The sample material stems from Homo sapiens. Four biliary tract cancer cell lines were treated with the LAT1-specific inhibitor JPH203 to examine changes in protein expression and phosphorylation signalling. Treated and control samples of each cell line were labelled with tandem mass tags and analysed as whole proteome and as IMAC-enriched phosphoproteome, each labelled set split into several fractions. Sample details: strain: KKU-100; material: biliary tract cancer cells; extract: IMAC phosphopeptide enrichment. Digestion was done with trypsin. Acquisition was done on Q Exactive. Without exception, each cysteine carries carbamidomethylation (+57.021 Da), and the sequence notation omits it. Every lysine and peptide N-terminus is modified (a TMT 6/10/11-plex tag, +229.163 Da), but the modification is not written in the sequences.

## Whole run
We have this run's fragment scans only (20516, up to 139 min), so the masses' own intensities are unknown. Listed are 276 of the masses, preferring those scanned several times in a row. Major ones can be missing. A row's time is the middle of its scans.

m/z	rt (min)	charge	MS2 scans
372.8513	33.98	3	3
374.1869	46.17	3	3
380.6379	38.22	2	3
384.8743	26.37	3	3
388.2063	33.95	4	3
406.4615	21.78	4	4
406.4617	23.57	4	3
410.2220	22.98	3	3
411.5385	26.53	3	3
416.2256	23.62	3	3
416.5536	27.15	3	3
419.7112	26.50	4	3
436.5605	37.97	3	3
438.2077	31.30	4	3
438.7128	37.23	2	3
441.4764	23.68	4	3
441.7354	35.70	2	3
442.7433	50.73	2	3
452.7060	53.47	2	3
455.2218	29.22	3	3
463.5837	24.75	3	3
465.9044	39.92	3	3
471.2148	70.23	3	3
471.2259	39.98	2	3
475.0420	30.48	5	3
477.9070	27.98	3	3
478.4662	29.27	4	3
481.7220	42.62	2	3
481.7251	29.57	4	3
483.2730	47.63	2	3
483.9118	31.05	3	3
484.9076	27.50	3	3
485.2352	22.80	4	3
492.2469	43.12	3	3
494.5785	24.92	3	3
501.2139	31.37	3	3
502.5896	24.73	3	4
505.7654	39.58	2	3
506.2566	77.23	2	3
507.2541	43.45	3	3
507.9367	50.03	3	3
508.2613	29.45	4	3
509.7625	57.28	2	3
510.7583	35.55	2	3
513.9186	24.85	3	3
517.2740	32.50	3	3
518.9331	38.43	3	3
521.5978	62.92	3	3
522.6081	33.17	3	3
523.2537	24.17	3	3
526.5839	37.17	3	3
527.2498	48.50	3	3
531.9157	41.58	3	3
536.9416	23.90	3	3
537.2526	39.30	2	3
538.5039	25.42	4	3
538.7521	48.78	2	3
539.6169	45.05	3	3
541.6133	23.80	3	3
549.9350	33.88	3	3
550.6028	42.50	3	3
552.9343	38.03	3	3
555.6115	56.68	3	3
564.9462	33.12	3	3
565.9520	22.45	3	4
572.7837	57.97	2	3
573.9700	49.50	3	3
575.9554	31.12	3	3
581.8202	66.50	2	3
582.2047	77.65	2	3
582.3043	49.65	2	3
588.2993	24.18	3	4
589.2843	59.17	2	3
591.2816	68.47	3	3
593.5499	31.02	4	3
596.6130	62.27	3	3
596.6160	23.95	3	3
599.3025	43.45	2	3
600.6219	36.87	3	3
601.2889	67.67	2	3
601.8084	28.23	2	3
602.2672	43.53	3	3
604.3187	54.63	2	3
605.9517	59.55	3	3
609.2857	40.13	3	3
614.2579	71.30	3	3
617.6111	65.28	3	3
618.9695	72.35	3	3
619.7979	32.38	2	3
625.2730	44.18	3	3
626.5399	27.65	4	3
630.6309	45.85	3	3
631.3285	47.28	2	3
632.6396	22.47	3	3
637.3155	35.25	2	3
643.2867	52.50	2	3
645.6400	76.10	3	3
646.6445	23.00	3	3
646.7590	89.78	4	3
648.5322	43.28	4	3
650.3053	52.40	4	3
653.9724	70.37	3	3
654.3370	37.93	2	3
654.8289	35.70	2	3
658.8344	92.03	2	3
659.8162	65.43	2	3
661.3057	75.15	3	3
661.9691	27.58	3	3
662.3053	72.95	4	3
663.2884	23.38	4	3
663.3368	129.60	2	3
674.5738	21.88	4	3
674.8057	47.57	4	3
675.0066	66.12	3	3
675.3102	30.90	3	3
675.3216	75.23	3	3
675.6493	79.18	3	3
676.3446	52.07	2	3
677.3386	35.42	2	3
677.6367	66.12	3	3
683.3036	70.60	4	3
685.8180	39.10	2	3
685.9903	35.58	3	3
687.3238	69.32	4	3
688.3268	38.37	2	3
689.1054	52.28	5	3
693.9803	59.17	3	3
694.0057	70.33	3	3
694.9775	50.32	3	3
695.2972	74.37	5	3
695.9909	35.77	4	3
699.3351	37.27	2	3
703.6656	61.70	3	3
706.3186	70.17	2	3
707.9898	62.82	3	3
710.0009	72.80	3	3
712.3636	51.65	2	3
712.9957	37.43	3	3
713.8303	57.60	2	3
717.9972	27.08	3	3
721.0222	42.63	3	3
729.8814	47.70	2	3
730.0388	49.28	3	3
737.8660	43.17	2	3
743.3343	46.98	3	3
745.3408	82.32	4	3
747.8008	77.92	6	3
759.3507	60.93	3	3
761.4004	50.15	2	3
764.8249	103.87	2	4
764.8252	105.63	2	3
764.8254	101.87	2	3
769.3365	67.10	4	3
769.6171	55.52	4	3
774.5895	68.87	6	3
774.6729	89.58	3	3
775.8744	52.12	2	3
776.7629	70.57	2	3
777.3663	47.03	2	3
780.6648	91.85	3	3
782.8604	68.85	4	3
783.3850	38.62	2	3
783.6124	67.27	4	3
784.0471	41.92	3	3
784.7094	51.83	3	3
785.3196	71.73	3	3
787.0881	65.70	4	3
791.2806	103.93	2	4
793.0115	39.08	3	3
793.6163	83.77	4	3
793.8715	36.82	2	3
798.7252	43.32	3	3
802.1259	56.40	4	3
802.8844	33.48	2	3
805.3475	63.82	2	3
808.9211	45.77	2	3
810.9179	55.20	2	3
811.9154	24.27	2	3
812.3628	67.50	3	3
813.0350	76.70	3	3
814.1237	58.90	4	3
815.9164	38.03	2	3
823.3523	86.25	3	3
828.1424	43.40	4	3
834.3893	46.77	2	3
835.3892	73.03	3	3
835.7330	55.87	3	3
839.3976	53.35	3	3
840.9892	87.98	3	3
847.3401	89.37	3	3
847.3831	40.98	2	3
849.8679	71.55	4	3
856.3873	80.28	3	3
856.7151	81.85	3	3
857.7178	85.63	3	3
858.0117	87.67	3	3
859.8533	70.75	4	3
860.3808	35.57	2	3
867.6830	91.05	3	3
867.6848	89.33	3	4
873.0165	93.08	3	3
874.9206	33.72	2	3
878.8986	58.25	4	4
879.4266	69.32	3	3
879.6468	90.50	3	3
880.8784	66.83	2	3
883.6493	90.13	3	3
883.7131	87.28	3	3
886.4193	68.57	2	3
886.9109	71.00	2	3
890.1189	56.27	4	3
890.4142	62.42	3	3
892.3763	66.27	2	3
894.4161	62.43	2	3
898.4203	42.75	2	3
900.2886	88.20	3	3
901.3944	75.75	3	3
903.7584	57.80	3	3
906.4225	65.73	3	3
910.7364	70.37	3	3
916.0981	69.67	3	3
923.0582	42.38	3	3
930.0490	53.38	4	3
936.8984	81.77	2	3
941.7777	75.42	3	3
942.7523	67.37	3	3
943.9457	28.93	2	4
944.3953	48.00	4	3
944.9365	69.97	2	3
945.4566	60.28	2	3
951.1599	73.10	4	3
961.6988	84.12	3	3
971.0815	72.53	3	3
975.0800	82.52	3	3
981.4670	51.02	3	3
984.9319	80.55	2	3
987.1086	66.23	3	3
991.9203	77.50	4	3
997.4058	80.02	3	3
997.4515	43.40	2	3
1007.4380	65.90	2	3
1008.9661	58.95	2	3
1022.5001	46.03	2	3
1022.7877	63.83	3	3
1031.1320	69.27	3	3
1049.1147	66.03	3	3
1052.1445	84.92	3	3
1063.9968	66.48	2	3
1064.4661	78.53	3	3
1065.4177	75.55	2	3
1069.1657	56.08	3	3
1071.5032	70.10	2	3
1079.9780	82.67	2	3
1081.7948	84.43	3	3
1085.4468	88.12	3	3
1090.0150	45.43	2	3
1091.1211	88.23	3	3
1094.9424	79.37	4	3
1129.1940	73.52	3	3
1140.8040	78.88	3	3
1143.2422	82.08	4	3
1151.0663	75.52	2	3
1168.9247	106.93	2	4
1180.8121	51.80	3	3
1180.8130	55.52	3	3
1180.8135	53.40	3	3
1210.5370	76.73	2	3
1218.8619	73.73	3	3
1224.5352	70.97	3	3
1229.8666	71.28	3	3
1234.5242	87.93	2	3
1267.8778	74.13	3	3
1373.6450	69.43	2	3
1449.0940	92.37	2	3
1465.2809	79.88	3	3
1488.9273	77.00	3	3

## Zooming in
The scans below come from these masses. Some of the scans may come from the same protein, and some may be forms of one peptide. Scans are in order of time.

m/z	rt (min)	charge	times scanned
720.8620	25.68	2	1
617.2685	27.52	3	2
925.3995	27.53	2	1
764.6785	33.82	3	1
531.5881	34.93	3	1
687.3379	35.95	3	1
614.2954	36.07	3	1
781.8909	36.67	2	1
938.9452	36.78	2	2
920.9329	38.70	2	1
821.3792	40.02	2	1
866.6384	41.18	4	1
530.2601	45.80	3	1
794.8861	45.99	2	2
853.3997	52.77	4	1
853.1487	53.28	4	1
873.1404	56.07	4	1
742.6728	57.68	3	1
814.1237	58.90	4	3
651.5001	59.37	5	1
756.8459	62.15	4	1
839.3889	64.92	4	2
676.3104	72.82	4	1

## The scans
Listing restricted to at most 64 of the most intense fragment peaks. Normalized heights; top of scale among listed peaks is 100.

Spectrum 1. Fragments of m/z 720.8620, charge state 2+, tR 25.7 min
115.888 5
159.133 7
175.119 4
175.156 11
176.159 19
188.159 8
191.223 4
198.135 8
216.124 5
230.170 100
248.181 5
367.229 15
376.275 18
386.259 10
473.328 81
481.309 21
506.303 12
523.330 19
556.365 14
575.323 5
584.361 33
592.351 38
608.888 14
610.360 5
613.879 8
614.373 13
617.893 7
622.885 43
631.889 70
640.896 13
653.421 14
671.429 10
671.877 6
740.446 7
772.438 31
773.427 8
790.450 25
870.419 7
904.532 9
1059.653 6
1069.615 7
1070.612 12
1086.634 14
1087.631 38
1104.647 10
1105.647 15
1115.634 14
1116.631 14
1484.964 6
Interpreted peaks:
230.170: tag ion
473.328: y2
592.351: b3-H3PO4
523.330: b2
376.275: y1
367.229: b1
653.421: y4-H3PO4
556.365: y3-H3PO4
506.303: b2-NH3
870.419: b5-H3PO4
671.877: prec-H3PO4++
Match: HRS(ph)PT(ph)PK
Confidence in the match: very strong
Protein: Serine/arginine repetitive matrix protein 2 (SRRM2, Q9UQ35)

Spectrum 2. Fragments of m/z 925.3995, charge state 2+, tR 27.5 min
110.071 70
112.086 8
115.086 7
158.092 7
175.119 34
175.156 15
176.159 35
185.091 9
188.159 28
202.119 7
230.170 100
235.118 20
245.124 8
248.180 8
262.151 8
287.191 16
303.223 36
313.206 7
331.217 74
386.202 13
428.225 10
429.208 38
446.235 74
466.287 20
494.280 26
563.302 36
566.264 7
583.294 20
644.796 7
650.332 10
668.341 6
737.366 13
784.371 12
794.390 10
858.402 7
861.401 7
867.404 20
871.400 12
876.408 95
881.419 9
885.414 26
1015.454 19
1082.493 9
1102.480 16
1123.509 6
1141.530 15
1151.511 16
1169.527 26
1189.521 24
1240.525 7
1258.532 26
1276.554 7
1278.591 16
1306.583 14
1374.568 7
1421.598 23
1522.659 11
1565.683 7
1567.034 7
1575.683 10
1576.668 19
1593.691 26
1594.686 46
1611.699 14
Interpreted peaks:
230.170: tag ion
876.408: prec-H3PO4++
446.235: y4
331.217: b1
110.071: immonium H
429.208: y4-NH3
303.223: a1
563.302: b3-H3PO4
175.119: y1
1169.527: b11-H3PO4
1258.532: y14-H3PO4
494.280: b2
1189.521: y13
1421.598: y15-H3PO4
466.287: a2
235.118: int(HP)
583.294: y5
1015.454: y11
1102.480: y12
1306.583: b12-H3PO4
737.366: b5-H3PO4
784.371: y8
871.400: y9
428.225: y4-H2O
650.332: b4-H3PO4
794.390: b6-H3PO4
881.419: b7-H3PO4
185.091: int(PS)
1082.493: b10-H3PO4
262.151: y2
245.124: y2-NH3
112.086: immonium R-NH3
158.092: y1-NH3
566.264: y5-NH3
Match: TYS(ph)SSGSSGGSHPSSR
Confidence in the match: strong
Protein: Abl interactor 2 (ABI2, Q9NYB9)

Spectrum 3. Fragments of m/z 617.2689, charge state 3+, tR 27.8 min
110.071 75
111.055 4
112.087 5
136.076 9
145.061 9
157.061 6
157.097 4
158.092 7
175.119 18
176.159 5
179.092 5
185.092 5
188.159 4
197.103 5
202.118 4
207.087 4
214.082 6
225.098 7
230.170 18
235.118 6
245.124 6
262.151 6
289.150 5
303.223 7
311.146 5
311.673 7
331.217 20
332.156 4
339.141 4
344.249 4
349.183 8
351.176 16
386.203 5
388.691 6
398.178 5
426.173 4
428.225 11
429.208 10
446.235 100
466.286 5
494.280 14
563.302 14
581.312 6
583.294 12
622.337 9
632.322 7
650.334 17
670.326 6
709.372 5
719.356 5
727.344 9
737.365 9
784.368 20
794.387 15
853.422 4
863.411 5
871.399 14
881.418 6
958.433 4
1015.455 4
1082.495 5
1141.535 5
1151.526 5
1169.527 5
Interpreted peaks:
446.235: y4
110.071: immonium H
784.368: y8
331.217: b1
175.119: y1
230.170: tag ion
650.334: b4-H3PO4
794.387: b6-H3PO4
563.302: b3-H2O
494.280: b2
871.399: y9
583.294: y5
428.225: y4-H2O
429.208: y4-NH3
136.076: immonium Y
737.365: b5-H3PO4
727.344: y7
145.061: int(SG)
349.183: y3
158.092: y1-NH3
303.223: a1
225.098: int(SH)
881.418: b7-H3PO4
581.312: b3
245.124: y2-NH3
670.326: y6
235.118: int(HP)
262.151: y2
197.103: int(SH-CO)
1169.527: b11-H3PO4
185.092: int(PS)
112.087: immonium R-NH3
1082.495: b10-H3PO4
466.286: a2
958.433: y10
339.141: int(GGSH)
207.087: int(SH-H2O)
1015.455: y11
157.097: int(PS-CO)
332.156: y3-NH3
Match: TYSS(ph)SGSSGGSHPSSR
Confidence in the match: weak
Lower-ranked matches: TYSSS(ph)GSSGGSHPSSR (weak); TYS(ph)SSGSSGGSHPSSR (very weak)
Protein: Abl interactor 2 (ABI2, Q9NYB9)

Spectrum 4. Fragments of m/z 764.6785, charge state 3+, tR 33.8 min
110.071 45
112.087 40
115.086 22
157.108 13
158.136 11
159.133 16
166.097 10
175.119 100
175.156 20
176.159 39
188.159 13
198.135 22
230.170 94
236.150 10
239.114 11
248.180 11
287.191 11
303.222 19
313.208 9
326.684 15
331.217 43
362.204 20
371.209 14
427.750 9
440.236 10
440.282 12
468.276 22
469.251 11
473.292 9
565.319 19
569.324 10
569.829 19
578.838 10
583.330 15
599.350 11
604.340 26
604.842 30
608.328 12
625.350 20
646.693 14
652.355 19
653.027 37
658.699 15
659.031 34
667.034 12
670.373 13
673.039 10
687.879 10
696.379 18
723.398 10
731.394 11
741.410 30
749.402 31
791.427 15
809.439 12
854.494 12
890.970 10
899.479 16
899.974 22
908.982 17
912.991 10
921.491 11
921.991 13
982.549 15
Interpreted peaks:
175.119: y1
230.170: tag ion
110.071: immonium H
331.217: b1
112.087: immonium R-NH3
741.410: b5
604.842: b10-H3PO4++ isotope
604.340: b10-H3PO4++
468.276: b2
625.350: y6-H3PO4
362.204: b5-H2O++
303.222: a1
569.829: b9++
652.355: b4-H2O
982.549: b8
326.684: b4-H2O++
371.209: b5++
157.108: y1-H2O
670.373: b4
440.282: a2
854.494: b6
569.324: b3
723.398: b5-H2O
427.750: b6++
313.208: y2-H2O
Match: THTTALAGRS(ph)PS(ph)PAS(ph)GRR
Confidence in the match: strong
Protein: Serine/arginine repetitive matrix protein 2 (SRRM2, Q9UQ35)

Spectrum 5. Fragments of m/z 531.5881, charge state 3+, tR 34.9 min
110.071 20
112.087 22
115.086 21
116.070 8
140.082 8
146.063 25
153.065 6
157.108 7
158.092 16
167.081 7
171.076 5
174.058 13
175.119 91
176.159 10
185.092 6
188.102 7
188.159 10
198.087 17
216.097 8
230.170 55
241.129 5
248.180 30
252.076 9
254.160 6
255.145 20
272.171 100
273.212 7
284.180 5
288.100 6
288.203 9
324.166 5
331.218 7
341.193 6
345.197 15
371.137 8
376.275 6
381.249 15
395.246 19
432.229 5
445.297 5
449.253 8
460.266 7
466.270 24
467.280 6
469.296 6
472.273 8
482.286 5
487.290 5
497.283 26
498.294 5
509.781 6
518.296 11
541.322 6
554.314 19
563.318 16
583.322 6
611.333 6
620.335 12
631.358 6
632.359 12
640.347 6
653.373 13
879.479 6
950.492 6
Interpreted peaks:
272.171: y2
175.119: y1
230.170: tag ion
112.087: immonium R-NH3
255.145: y2-NH3
395.246: b3++
158.092: y1-NH3
345.197: b1
157.108: y1-H2O
254.160: y2-H2O
487.290: b5++
432.229: b2
Match: DSKPSS(ph)T(ph)PR
Confidence in the match: moderate
Lower-ranked matches: DSKPS(ph)ST(ph)PR (very weak)
Protein: Nucleophosmin (NPM1, P06748)

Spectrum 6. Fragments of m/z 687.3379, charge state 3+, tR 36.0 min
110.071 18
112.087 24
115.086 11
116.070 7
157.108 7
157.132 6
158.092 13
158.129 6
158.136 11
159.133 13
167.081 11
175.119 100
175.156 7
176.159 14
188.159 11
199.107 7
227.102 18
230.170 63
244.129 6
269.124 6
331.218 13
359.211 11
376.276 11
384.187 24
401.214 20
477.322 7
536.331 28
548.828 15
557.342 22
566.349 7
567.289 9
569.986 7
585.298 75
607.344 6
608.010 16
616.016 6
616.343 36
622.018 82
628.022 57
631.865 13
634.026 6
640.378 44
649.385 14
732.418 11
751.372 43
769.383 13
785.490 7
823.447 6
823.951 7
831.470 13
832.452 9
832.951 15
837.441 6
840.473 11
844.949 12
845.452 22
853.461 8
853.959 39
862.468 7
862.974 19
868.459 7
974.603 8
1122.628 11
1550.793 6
Interpreted peaks:
175.119: y1
585.298: y5
230.170: tag ion
751.372: y7-H3PO4
112.087: immonium R-NH3
384.187: y3-NH3
557.342: b6-H3PO4++
401.214: y3
158.092: y1-NH3
331.218: a1
359.211: b1
567.289: y5-H2O
785.490: b3-H3PO4
157.108: y1-H2O
Match: EKS(ph)ATRPS(ph)PSPER
Confidence in the match: weak
Lower-ranked matches: EKSAT(ph)RPS(ph)PSPER (very weak)
Protein: Serine/arginine repetitive matrix protein 2 (SRRM2, Q9UQ35)

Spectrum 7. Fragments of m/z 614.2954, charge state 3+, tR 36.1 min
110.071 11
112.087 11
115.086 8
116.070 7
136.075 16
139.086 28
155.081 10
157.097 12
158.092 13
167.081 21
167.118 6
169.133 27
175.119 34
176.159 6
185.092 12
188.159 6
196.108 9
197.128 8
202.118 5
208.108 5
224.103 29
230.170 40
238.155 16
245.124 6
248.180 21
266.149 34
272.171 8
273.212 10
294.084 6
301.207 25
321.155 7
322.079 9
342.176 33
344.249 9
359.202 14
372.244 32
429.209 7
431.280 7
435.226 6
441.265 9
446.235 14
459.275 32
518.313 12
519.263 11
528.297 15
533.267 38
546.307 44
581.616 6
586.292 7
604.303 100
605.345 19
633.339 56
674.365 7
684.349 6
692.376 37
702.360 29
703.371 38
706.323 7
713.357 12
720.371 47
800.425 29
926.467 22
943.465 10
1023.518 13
Interpreted peaks:
604.303: y6
633.339: b5
720.371: b6
546.307: b4
230.170: tag ion
703.371: y7
533.267: y5
692.376: a6
175.119: y1
342.176: y3-NH3
372.244: b2
459.275: b3
702.360: b6-H2O
800.425: y8
169.133: int(PV-CO)
301.207: b1
926.467: y10-H3PO4
167.081: int(SP-H2O)
605.345: a5
528.297: b4-H2O
359.202: y3
446.235: y4
1023.518: y11-H3PO4
158.092: y1-NH3
518.313: a4
185.092: int(SP)
157.097: int(SP-CO)
112.087: immonium R-NH3
273.212: a1
155.081: int(PG)
943.465: b9-H3PO4
441.265: b3-H2O
322.079: int(PGS(ph))
344.249: a2
197.128: int(PV)
431.280: a3
586.292: y6-H2O
429.209: y4-NH3
435.226: y9-H3PO4++
245.124: y2-NH3
Match: AASSSSPGS(ph)PVASSPSR
Confidence in the match: very strong
Protein: Golgi-specific brefeldin A-resistance guanine nucleotide exchange factor 1 (GBF1, Q92538)

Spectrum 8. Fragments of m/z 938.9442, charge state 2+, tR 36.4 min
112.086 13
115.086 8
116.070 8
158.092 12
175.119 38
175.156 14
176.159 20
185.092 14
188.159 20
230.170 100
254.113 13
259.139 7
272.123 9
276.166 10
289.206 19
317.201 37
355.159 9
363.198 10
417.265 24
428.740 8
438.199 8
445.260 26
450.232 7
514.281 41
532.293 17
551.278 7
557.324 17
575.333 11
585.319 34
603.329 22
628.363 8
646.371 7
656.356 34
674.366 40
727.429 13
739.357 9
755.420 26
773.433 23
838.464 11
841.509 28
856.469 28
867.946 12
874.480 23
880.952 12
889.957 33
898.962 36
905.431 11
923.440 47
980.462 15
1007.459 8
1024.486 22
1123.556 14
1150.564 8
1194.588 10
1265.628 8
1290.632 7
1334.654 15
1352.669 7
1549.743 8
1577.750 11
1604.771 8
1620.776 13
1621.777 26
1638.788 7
Interpreted peaks:
230.170: tag ion
923.440: y9
514.281: b3-H3PO4
175.119: y1
317.201: b1
656.356: b5-H3PO4
585.319: b4-H3PO4
889.957: prec-H3PO4++
856.469: b7-H3PO4
755.420: b6-H3PO4
445.260: b2
417.265: a2
1024.486: y10
289.206: a1
1334.654: y14-H3PO4
1123.556: y11
185.092: int(PS)
112.086: immonium R-NH3
254.113: int(PSS-H2O)
158.092: y1-NH3
905.431: y9-H2O
1194.588: y12
276.166: y2
363.198: y3
739.357: y7
272.123: int(PSS)
1007.459: y10-NH3
1265.628: y13
450.232: y4
259.139: y2-NH3
551.278: y5
Match: SQS(ph)AAVTPSSTTSSTR
Confidence in the match: strong
Lower-ranked matches: SQSAAVT(ph)PSSTTSSTR (very weak)
Protein: Proteasomal ubiquitin receptor ADRM1 (ADRM1, Q16186)

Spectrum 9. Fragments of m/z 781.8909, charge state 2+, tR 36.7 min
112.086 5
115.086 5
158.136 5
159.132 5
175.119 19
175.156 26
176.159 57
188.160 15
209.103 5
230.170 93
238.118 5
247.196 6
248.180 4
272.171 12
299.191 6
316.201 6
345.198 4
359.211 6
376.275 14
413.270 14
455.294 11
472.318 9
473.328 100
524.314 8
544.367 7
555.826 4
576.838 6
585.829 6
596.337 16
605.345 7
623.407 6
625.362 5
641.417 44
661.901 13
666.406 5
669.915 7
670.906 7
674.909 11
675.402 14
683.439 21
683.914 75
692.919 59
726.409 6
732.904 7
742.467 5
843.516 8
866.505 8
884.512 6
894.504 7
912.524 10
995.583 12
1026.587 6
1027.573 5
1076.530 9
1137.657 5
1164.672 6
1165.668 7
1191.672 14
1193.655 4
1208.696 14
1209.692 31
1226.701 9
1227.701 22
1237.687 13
Interpreted peaks:
473.328: y2
230.170: tag ion
641.417: y4
376.275: y1
455.294: b2-H3PO4
843.516: y6
732.904: prec-H3PO4++
544.367: y3
623.407: y4-H2O
112.086: immonium R-NH3
742.467: y5
Match: S(ph)RS(ph)TTPAPK
Confidence in the match: strong
Lower-ranked matches: S(ph)RST(ph)TPAPK (very weak)
Protein: Serine/arginine repetitive matrix protein 2 (SRRM2, Q9UQ35)

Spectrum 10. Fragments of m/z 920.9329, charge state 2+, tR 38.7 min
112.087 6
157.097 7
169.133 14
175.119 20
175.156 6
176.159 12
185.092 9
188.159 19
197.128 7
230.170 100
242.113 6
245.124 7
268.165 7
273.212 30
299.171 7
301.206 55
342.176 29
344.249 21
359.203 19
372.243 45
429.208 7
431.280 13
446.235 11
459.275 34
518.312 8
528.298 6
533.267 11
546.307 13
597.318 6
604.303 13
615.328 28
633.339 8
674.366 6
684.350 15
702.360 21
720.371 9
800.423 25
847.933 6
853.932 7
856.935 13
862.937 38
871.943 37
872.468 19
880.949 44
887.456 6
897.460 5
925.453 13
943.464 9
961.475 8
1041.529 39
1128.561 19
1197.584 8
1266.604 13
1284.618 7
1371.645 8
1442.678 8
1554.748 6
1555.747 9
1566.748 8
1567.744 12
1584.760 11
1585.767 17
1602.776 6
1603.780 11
The same neutral mass as scan 7, at another charge, but 3 min later. A modification may sit on another residue here, which would move the fragments between the two sites. Recurring here: that scan's b4, b5, y1, y3, y4, y5, y6 and y8.
Interpreted peaks:
230.170: tag ion
301.206: b1
372.243: b2
1041.529: y11
871.943: prec-H3PO4++
459.275: b3
273.212: a1
342.176: y3-NH3
615.328: b5-H2O
800.423: y8
702.360: b6-H3PO4
344.249: a2
175.119: y1
359.203: y3
169.133: int(PV-CO)
604.303: y6
431.280: a3
546.307: b4
533.267: y5
446.235: y4
943.464: b9-H3PO4
185.092: int(SP)
1197.584: y13-H3PO4
1371.645: y15-H3PO4
1442.678: y16-H3PO4
633.339: b5
518.312: a4
268.165: int(PVA)
157.097: int(SP-CO)
429.208: y4-NH3
197.128: int(PV)
1284.618: y14-H3PO4
245.124: y2-NH3
112.087: immonium R-NH3
528.298: b4-H2O
887.456: y9
242.113: int(PGS)
Match: AASSSS(ph)PGSPVASSPSR
Confidence in the match: moderate
Lower-ranked matches: AASSS(ph)SPGSPVASSPSR (very weak)
Protein: Golgi-specific brefeldin A-resistance guanine nucleotide exchange factor 1 (GBF1, Q92538)

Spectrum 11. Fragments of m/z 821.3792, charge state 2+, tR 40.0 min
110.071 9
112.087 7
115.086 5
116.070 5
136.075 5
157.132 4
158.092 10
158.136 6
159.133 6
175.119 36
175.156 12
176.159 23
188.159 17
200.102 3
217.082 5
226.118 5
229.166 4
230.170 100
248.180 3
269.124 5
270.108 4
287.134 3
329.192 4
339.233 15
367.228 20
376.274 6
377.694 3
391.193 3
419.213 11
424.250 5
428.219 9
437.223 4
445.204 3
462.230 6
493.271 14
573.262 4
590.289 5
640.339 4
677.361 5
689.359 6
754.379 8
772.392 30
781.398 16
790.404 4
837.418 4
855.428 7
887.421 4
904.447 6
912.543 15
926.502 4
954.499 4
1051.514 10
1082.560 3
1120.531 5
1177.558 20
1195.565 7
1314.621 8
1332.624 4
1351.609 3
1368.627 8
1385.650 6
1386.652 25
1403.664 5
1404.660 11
Interpreted peaks:
230.170: tag ion
175.119: y1
772.392: prec-H3PO4++
1177.558: y11-H3PO4
367.228: b1
339.233: a1
493.271: b3-H3PO4
1051.514: y9
158.092: y1-NH3
428.219: b6-H3PO4++
110.071: immonium H
754.379: b5-H3PO4
112.087: immonium R-NH3
855.428: b6-H3PO4
462.230: y4
689.359: y6
904.447: y8
1120.531: y10-H3PO4
217.082: int(SE)
424.250: b2
590.289: y5
954.499: b7-H3PO4
790.404: y7
887.421: y8-NH3
640.339: b4-H3PO4
573.262: y5-NH3
200.102: int(QA)
287.134: y2-NH3
1082.560: b8-H3PO4
445.204: y4-NH3
391.193: y3
Match: HGS(ph)FNTVQASER
Confidence in the match: very strong
Protein: Transcription factor E2F7 (E2F7, Q96AV8)

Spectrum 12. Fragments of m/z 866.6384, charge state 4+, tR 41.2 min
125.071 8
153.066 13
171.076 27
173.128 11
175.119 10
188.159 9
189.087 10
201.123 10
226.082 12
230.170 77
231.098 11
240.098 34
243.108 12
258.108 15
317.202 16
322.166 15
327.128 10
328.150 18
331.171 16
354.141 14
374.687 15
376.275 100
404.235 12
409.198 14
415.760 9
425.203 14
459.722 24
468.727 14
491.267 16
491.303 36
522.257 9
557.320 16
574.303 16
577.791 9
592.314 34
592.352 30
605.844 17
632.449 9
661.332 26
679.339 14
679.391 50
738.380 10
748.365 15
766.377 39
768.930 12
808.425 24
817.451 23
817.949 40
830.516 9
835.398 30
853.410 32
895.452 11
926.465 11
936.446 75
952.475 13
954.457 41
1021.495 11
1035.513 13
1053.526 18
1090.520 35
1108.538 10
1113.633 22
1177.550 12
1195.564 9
Interpreted peaks:
376.275: y1
230.170: tag ion
936.446: b8-H2O
954.457: b8
766.377: b6
491.303: y2
592.314: b4
240.098: int(EQ-H2O)
853.410: b7
835.398: b7-H2O
592.352: y3
171.076: int(ST-H2O)
661.332: b5-H2O
808.425: y5
1053.526: b9
491.267: b3
317.202: b1
574.303: b4-H2O
258.108: int(EQ)
748.365: b6-H2O
679.339: b5
1035.513: b9-H2O
952.475: y7
243.108: int(QN)
404.235: b2
1021.495: y8-H3PO4
895.452: y6
173.128: int(TV-CO)
926.465: a8
201.123: int(TV)
189.087: int(ST)
1108.538: y9-H3PO4
738.380: a6
1195.564: y10-H3PO4
Match: SSSTSSSTVTSSAGSEQQNQSSS(ph)GSESTDK
Confidence in the match: moderate
Lower-ranked matches: SSSTSSSTVTSSAGSEQQNQSS(ph)SGSESTDK (very weak)
Protein: RING1 and YY1-binding protein (RYBP, Q8N488)

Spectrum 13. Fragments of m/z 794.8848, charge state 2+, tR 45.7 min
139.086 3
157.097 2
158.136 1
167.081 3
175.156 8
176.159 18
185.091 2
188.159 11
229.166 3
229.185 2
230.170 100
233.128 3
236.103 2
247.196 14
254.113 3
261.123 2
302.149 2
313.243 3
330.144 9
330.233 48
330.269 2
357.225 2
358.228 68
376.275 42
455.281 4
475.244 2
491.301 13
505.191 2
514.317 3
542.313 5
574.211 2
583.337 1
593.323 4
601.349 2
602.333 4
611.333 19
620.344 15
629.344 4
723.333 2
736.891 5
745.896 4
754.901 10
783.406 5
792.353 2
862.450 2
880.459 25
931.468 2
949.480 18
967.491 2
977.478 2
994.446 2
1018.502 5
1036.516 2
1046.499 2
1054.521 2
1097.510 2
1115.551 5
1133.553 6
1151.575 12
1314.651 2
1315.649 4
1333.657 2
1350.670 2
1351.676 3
Interpreted peaks:
230.170: tag ion
358.228: b1
330.233: a1
376.275: y1
880.459: y5
611.333: b4-H3PO4
949.480: y6-H3PO4
620.344: y3
491.301: y2
542.313: b3
783.406: y4
455.281: b2
745.896: prec-H3PO4++
602.333: y3-H2O
233.128: int(PY-CO)
514.317: a3
167.081: int(PS-H2O)
505.191: int(PYED)
157.097: int(PS-CO)
475.244: y6-H3PO4++
862.450: y5-H2O
261.123: int(PY)
185.091: int(PS)
1036.516: y7-H3PO4
Match: QPSS(ph)PYEDK
Confidence in the match: very strong
Protein: Serine/arginine repetitive matrix protein 2 (SRRM2, Q9UQ35)

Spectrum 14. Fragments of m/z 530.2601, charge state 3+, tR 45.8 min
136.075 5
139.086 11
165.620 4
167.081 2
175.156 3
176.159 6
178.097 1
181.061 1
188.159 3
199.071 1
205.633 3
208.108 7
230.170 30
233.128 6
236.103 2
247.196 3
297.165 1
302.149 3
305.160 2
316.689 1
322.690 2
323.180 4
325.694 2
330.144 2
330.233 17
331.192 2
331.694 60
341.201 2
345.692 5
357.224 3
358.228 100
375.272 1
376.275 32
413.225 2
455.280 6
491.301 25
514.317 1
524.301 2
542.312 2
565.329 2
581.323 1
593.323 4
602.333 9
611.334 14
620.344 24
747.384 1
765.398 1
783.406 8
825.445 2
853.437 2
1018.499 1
The same neutral mass as scan 13, in a different charge state and at about the same time. Shared peaks include scan 13's b1, b2, b3, y1, y2, y3 and y4.
Interpreted peaks:
358.228: b1
376.275: y1
230.170: tag ion
491.301: y2
620.344: y3
330.233: a1
611.334: b4-H3PO4
602.333: y3-H2O
783.406: y4
455.280: b2
136.075: immonium Y
542.312: b3
524.301: b3-H2O
765.398: y4-H2O
514.317: a3
Match: QPSS(ph)PYEDK
Confidence in the match: very strong
Protein: Serine/arginine repetitive matrix protein 2 (SRRM2, Q9UQ35)

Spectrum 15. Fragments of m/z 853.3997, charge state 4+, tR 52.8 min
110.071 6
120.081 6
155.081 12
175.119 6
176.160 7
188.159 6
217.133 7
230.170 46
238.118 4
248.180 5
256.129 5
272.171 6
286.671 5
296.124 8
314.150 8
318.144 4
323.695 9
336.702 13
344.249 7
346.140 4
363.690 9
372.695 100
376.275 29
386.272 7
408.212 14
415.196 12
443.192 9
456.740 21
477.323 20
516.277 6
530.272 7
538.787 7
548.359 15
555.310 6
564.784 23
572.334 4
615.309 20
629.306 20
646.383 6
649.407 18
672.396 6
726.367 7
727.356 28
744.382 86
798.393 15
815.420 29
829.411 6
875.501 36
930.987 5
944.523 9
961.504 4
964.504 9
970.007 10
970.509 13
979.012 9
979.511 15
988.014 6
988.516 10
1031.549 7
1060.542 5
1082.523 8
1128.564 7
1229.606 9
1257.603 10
Interpreted peaks:
372.695: b5++
744.382: b5
230.170: tag ion
875.501: y6
815.420: b6
376.275: y1
727.356: b5-NH3
564.784: b9-H3PO4++
456.740: b7++
629.306: b10-H3PO4++
477.323: y2
649.407: y4
548.359: y3
798.393: b6-NH3
979.511: y17-H3PO4++ isotope
408.212: b6++
155.081: int(PG)
1257.603: b10-H3PO4
944.523: y7-H3PO4
979.012: y17-H3PO4++
363.690: b5-H2O++
386.272: b1
530.272: b8++
726.367: b5-H2O
1031.549: y8-H3PO4
1128.564: b9-H3PO4
120.081: immonium F
516.277: y8-H3PO4++
555.310: b3-NH3
256.129: int(PGT)
286.671: b3++
572.334: b3
238.118: int(PGT-H2O)
Match: RGEGDAPFS(ph)EPGTTSTQRPSS(ph)PETATK selected as M+1
Confidence in the match: moderate
Lower-ranked matches: RGEGDAPFS(ph)EPGTTSTQRPS(ph)SPETATK selected as M+1 (very weak); RGEGDAPFS(ph)EPGTTS(ph)TQRPSSPETATK selected as M+1 (very weak)
Protein: Serine/arginine repetitive matrix protein 2 (SRRM2, Q9UQ35)

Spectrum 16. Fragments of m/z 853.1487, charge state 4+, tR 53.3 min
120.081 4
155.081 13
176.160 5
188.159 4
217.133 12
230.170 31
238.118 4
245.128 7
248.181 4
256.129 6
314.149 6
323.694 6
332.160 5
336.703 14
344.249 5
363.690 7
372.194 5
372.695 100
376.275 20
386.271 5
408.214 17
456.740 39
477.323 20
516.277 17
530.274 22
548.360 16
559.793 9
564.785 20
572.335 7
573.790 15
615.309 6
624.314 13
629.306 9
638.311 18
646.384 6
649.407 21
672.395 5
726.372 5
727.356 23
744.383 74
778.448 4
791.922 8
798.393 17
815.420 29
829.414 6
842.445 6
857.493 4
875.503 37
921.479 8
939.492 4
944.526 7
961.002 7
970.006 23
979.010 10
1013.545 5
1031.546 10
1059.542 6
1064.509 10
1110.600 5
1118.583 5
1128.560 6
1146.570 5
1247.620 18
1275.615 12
Interpreted peaks:
372.695: b5++
744.383: b5
456.740: b7++
875.503: y6
230.170: tag ion
815.420: b6
727.356: b5-NH3
530.274: b8++
649.407: y4
564.785: b9-H2O++
376.275: y1
477.323: y2
1247.620: a10
638.311: b10++
408.214: b6++
798.393: b6-NH3
516.277: y8-H3PO4++
548.360: y3
573.790: b9++
155.081: int(PG)
217.133: int(PF-CO)
1275.615: b10
1031.546: a8
629.306: b10-H2O++
245.128: int(PF)
572.335: b3
944.526: y7-H3PO4
363.690: b5-H2O++
1059.542: b8
1128.560: b9-H2O
256.129: int(PGT)
314.149: int(PFS-H2O)
1118.583: a9
386.271: b1
332.160: int(PFS)
726.372: b5-H2O
1146.570: b9
120.081: immonium F
857.493: y6-H2O
238.118: int(PGT-H2O)
778.448: y5
Match: RGEGDAPFSEPGTTS(ph)TQRPSS(ph)PETATK
Confidence in the match: very weak
Lower-ranked matches: RGEGDAPFSEPGTTST(ph)QRPSS(ph)PETATK (very weak); RGEGDAPFSEPGTT(ph)STQRPSS(ph)PETATK (very weak); RGEGDAPFSEPGTTSTQRPS(ph)S(ph)PETATK (very weak)
Protein: Serine/arginine repetitive matrix protein 2 (SRRM2, Q9UQ35), if the peptide is right

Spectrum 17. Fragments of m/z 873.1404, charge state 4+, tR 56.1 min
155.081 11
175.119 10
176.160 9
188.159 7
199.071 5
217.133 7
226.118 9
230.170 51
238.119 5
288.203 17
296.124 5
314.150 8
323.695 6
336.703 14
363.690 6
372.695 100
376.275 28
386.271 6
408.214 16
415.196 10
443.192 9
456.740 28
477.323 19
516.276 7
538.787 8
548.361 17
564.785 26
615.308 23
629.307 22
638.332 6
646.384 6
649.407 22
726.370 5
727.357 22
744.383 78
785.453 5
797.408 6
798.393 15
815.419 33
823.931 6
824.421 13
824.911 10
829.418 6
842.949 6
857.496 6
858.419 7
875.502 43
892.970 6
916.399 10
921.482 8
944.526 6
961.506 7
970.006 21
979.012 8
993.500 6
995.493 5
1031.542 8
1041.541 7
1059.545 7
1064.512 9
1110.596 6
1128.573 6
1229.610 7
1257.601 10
Interpreted peaks:
372.695: b5++
744.383: b5
230.170: tag ion
875.502: y6
815.419: b6
376.275: y1
456.740: b7++
564.785: b9-H3PO4++
727.357: b5-NH3
649.407: y4
629.307: b10-H3PO4++
477.323: y2
548.361: y3
408.214: b6++
798.393: b6-NH3
155.081: int(PG)
1257.601: b10-H3PO4
1031.542: a8
1059.545: b8
516.276: y8-H3PO4++
363.690: b5-H2O++
944.526: y7-H3PO4
1128.573: b9-H3PO4
797.408: b6-H2O
857.496: y6-H2O
386.271: b1
726.370: b5-H2O
Match: RGEGDAPFS(ph)EPGTTS(ph)TQRPSS(ph)PETATK
Confidence in the match: very weak
Lower-ranked matches: RGEGDAPFS(ph)EPGTT(ph)STQRPSS(ph)PETATK (very weak); RGEGDAPFS(ph)EPGT(ph)TSTQRPSS(ph)PETATK (very weak)
Protein: Serine/arginine repetitive matrix protein 2 (SRRM2, Q9UQ35), if the peptide is right

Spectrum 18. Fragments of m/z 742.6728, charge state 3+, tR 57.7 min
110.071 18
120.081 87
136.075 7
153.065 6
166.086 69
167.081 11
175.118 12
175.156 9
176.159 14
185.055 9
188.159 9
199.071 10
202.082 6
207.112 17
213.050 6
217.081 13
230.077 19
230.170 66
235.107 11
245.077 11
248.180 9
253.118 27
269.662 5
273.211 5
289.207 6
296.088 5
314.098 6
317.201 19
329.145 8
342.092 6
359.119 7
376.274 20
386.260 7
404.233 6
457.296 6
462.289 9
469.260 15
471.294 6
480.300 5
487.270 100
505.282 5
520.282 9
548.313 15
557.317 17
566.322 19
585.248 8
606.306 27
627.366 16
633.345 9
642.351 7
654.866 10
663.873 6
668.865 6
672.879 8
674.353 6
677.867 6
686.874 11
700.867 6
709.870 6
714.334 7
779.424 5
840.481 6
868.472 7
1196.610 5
Interpreted peaks:
487.270: b3-H3PO4
120.081: immonium F
166.086: y1
230.170: tag ion
606.306: b7++
253.118: y2
230.077: int(ND)
317.201: b1
557.317: b7-H3PO4++
627.366: int(PKGD)
217.081: int(ES)
245.077: int(DE)
235.107: y2-H2O
199.071: int(ES-H2O)
520.282: b5++
585.248: b3
329.145: int(VND)
359.119: int(NDE)
714.334: b9-H2O++
404.233: b2
471.294: b5-H3PO4++
709.870: b10-H3PO4++
289.207: a1
674.353: b9-H3PO4++
202.082: int(ND-CO)
Match: SST(ph)PKGDM(ox)SAVNDESF
Confidence in the match: strong
Protein: RING1 and YY1-binding protein (RYBP, Q8N488)

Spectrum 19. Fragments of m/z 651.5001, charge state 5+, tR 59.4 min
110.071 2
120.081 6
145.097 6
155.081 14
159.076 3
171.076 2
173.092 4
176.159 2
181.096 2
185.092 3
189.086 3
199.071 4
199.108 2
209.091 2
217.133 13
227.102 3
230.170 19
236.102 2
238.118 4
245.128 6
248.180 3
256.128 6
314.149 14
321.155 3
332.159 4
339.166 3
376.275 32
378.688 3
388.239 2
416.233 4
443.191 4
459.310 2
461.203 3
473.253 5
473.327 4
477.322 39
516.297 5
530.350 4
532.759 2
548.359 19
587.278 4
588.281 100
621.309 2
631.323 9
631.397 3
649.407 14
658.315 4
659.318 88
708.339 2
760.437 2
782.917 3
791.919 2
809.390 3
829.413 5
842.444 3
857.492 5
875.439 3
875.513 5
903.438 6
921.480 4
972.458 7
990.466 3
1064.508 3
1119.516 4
Interpreted peaks:
588.281: b4
659.318: b5
477.322: y2
376.275: y1
230.170: tag ion
548.359: y3
314.149: int(PFS-H2O)
649.407: y4
155.081: int(PG)
217.133: int(PF-CO)
631.323: a5
972.458: b8-H2O
245.128: int(PF)
120.081: immonium F
145.097: int(TA-CO)
903.438: b7
256.128: int(PGT)
473.253: b3
857.492: y6-H2O
416.233: b2
332.159: int(PFS)
1119.516: b9
238.118: int(PGT-H2O)
173.092: int(TA)
530.350: y3-H2O
990.466: b8
189.086: int(TS)
875.439: a7
631.397: y4-H2O
461.203: int(PFSE)
159.076: int(GT)
227.102: int(EP)
171.076: int(TS-H2O)
209.091: int(EP-H2O)
388.239: a2
199.108: int(EP-CO)
459.310: y2-H2O
760.437: y5-H2O
Match: GEGDAPFSEPGTTSTQRPS(ph)S(ph)PETATK
Confidence in the match: very weak
Lower-ranked matches: GEGDAPFSEPGTTS(ph)TQRPSS(ph)PETATK (very weak); GEGDAPFSEPGTT(ph)STQRPSS(ph)PETATK (very weak); GEGDAPFSEPGTTST(ph)QRPSS(ph)PETATK (very weak)
Protein: Serine/arginine repetitive matrix protein 2 (SRRM2, Q9UQ35), if the peptide is right

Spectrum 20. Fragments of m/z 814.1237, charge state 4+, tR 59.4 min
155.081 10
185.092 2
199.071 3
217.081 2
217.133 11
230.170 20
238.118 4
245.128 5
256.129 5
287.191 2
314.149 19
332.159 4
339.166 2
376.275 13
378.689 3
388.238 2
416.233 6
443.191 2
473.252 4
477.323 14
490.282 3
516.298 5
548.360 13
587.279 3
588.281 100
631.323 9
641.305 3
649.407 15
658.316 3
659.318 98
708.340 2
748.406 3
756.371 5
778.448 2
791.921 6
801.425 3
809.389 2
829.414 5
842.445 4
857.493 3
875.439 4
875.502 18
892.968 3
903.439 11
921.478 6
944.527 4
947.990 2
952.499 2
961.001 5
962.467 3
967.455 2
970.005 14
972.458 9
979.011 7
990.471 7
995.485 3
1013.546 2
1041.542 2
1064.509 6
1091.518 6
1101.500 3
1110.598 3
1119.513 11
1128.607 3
Interpreted peaks:
588.281: b4
659.318: b5
230.170: tag ion
314.149: int(PFS-H2O)
875.502: y6
649.407: y4
477.323: y2
548.360: y3
376.275: y1
1119.513: b9
217.133: int(PF-CO)
903.439: b7
155.081: int(PG)
972.458: b8-H2O
631.323: a5
990.471: b8
416.233: b2
1091.518: a9
256.129: int(PGT)
756.371: b6
245.128: int(PF)
875.439: a7
238.118: int(PGT-H2O)
332.159: int(PFS)
944.527: y7-H3PO4
473.252: b3
1101.500: b9-H2O
857.493: y6-H2O
199.071: int(SE-H2O)
641.305: b5-H2O
1128.607: y9-H3PO4
287.191: b1
388.238: a2
185.092: int(PS)
778.448: y5
217.081: int(SE)
Match: GEGDAPFSEPGTTS(ph)TQRPSS(ph)PETATK
Confidence in the match: very weak
Lower-ranked matches: GEGDAPFSEPGTT(ph)STQRPSS(ph)PETATK (very weak); GEGDAPFSEPGTTST(ph)QRPSS(ph)PETATK (very weak); GEGDAPFSEPGT(ph)TSTQRPSS(ph)PETATK (very weak)
Protein: Serine/arginine repetitive matrix protein 2 (SRRM2, Q9UQ35), if the peptide is right

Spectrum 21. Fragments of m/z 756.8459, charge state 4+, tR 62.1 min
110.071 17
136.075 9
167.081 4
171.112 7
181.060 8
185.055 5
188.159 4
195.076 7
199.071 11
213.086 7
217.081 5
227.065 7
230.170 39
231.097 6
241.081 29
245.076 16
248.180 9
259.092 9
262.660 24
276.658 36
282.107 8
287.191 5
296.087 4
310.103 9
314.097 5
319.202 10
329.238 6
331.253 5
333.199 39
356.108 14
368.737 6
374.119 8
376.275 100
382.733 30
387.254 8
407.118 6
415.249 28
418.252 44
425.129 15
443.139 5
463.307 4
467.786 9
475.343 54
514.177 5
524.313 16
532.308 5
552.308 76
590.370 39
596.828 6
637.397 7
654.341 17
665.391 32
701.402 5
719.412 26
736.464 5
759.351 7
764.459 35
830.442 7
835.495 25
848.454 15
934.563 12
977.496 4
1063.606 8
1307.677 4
Interpreted peaks:
376.275: y1
552.308: b3
475.343: y2
418.252: b6++
333.199: b4++
230.170: tag ion
590.370: y3
276.658: b3++
764.459: b5
665.391: b4
382.733: b5++
241.081: int(EE-H2O)
415.249: b2
719.412: y4
835.495: b6
654.341: b10++
110.071: immonium H
245.076: int(ED)
524.313: a3
848.454: y5
356.108: int(EED-H2O)
934.563: b7
467.786: b7++
259.092: int(EE)
374.119: int(EED)
387.254: a2
1063.606: b8
637.397: a4
830.442: y5-H2O
227.065: int(ED-H2O)
171.112: int(VA)
231.097: int(EE-CO)
596.828: b9++
701.402: y4-H2O
217.081: int(ED-CO)
532.308: b8++
736.464: a5
287.191: b1
977.496: y6
1307.677: b10
Match: GQHLVAVEEDAES(ph)EDEEEEDVK
Confidence in the match: very strong
Protein: Nucleophosmin (NPM1, P06748)

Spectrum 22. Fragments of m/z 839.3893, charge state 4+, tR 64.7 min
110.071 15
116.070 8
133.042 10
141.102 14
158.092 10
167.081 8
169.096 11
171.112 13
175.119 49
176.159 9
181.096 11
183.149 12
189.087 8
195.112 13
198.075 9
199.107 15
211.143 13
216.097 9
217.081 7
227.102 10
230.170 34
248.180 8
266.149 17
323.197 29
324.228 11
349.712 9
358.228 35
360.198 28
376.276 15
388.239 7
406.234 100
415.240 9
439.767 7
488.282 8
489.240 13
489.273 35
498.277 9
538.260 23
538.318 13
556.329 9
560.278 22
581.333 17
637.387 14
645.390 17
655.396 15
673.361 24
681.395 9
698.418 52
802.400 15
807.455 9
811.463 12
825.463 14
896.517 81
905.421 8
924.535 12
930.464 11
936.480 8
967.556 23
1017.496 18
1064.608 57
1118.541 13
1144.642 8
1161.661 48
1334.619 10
Interpreted peaks:
406.234: b6-H3PO4++
896.517: y8
1064.608: y10
698.418: y6
175.119: y1
1161.661: y11
230.170: tag ion
323.197: b4++
967.556: y9
538.260: b8-H3PO4++
266.149: int(PPA)
581.333: y11++
645.390: b4
199.107: int(PT)
141.102: int(PA-CO)
211.143: int(PL)
171.112: int(PT-CO)
195.112: int(PP)
183.149: int(PL-CO)
811.463: b6-H3PO4
169.096: int(PA)
324.228: int(PLL)
181.096: int(PT-H2O)
227.102: int(PE)
158.092: y1-NH3
349.712: y6++
681.395: y6-NH3
1144.642: y11-NH3
488.282: y4
388.239: b2
Match: SATRPS(ph)PS(ph)PERSS(ph)TGPEPPAPTPLLAER
Confidence in the match: very weak
Lower-ranked matches: SATRPS(ph)PS(ph)PERS(ph)STGPEPPAPTPLLAER (very weak); SATRPS(ph)PS(ph)PERSST(ph)GPEPPAPTPLLAER (very weak); SATRPS(ph)PSPERS(ph)S(ph)TGPEPPAPTPLLAER (very weak)
Protein: Serine/arginine repetitive matrix protein 2 (SRRM2, Q9UQ35), if the peptide is right

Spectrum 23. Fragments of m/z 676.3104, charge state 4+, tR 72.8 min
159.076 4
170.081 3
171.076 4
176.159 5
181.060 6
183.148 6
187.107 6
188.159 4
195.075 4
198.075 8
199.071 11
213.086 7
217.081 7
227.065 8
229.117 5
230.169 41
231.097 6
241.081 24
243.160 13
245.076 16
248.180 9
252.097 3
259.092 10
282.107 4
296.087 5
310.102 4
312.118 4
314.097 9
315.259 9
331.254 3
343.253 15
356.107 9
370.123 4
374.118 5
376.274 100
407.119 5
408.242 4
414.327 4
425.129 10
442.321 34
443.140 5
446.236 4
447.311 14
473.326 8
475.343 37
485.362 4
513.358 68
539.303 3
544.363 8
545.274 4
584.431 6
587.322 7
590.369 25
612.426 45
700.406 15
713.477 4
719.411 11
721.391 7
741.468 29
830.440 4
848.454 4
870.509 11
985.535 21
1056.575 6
Compared with scan 21, the neutral mass is about 322.14 Da lighter. Shared peaks include that scan's y1, y2, y3, y4 and y5. Shifted by that mass: that scan's b4 to 343.253 (b1 here), b5 to 442.321 (b2 here), b6 to 513.358 (b3 here), b7 to 612.426 (b4 here), b8 to 741.468 (b5 here).
Interpreted peaks:
376.274: y1
513.358: b3
612.426: b4
230.169: tag ion
475.343: y2
442.321: b2
741.468: b5
590.369: y3
241.081: int(EE-H2O)
985.535: b7
245.076: int(ED)
343.253: b1
870.509: b6
719.411: y4
259.092: int(EE)
315.259: a1
356.107: int(EED-H2O)
227.065: int(ED-H2O)
217.081: int(ED-CO)
1056.575: b8
584.431: a4
231.097: int(EE-CO)
374.118: int(EED)
229.117: int(VE)
414.327: a2
848.454: y5
713.477: a5
830.440: y5-H2O
485.362: a3
Match: LVAVEEDAES(ph)EDEEEEDVK
Confidence in the match: very strong
Protein: Nucleophosmin (NPM1, P06748)

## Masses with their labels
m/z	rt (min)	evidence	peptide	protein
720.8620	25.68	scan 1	HRS(ph)PT(ph)PK	SRRM2
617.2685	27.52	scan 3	TYSS(ph)SGSSGGSHPSSR (site uncertain)	ABI2
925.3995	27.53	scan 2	TYS(ph)SSGSSGGSHPSSR	ABI2
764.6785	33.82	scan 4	THTTALAGRS(ph)PS(ph)PAS(ph)GRR	SRRM2
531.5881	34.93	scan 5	DSKPSS(ph)T(ph)PR (site uncertain)	NPM1
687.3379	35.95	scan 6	EKS(ph)ATRPS(ph)PSPER (site uncertain)	SRRM2
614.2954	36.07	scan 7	AASSSSPGS(ph)PVASSPSR	GBF1
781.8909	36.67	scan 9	S(ph)RS(ph)TTPAPK (site uncertain)	SRRM2
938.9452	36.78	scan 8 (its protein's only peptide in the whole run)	SQS(ph)AAVTPSSTTSSTR (site uncertain)	ADRM1 (rests on one peptide)
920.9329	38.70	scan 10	AASSSS(ph)PGSPVASSPSR (site uncertain)	GBF1
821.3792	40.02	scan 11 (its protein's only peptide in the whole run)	HGS(ph)FNTVQASER	E2F7 (rests on one peptide)
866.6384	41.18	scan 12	SSSTSSSTVTSSAGSEQQNQSSS(ph)GSESTDK (site uncertain)	RYBP
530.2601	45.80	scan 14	QPSS(ph)PYEDK	SRRM2
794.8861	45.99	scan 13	QPSS(ph)PYEDK	SRRM2
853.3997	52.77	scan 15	RGEGDAPFS(ph)EPGTTSTQRPSS(ph)PETATK selected as M+1 (site uncertain)	SRRM2
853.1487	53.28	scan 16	RGEGDAPFSEPGTTS(ph)TQRPSS(ph)PETATK (only a guess)	SRRM2, if the peptide is right
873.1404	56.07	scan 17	RGEGDAPFS(ph)EPGTTS(ph)TQRPSS(ph)PETATK (only a guess)	SRRM2, if the peptide is right
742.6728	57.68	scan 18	SST(ph)PKGDM(ox)SAVNDESF	RYBP
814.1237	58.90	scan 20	GEGDAPFSEPGTTS(ph)TQRPSS(ph)PETATK (only a guess)	SRRM2, if the peptide is right
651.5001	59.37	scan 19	GEGDAPFSEPGTTSTQRPS(ph)S(ph)PETATK (only a guess)	SRRM2, if the peptide is right
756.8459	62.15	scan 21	GQHLVAVEEDAES(ph)EDEEEEDVK	NPM1
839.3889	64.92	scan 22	SATRPS(ph)PS(ph)PERSS(ph)TGPEPPAPTPLLAER (only a guess)	SRRM2, if the peptide is right
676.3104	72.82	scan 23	LVAVEEDAES(ph)EDEEEEDVK	NPM1

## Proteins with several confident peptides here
- Scans 1, 4, 6, 9, 13, 14 and 15: 6 peptides of Serine/arginine repetitive matrix protein 2 (SRRM2, Q9UQ35). These scans cover residues 229-235, 248-256, 286-338 and 344-356 of its 2752 residues. Scans 16, 17, 19, 20 and 22 may belong here too.
- Scans 5, 21 and 23: 3 peptides of Nucleophosmin (NPM1, P06748). These scans cover residues 113-134 and 213-221 of its 294 residues.
- Scans 12 and 18: 2 peptides of RING1 and YY1-binding protein (RYBP, Q8N488). These scans cover residues 179-208 and 213-228 of its 228 residues.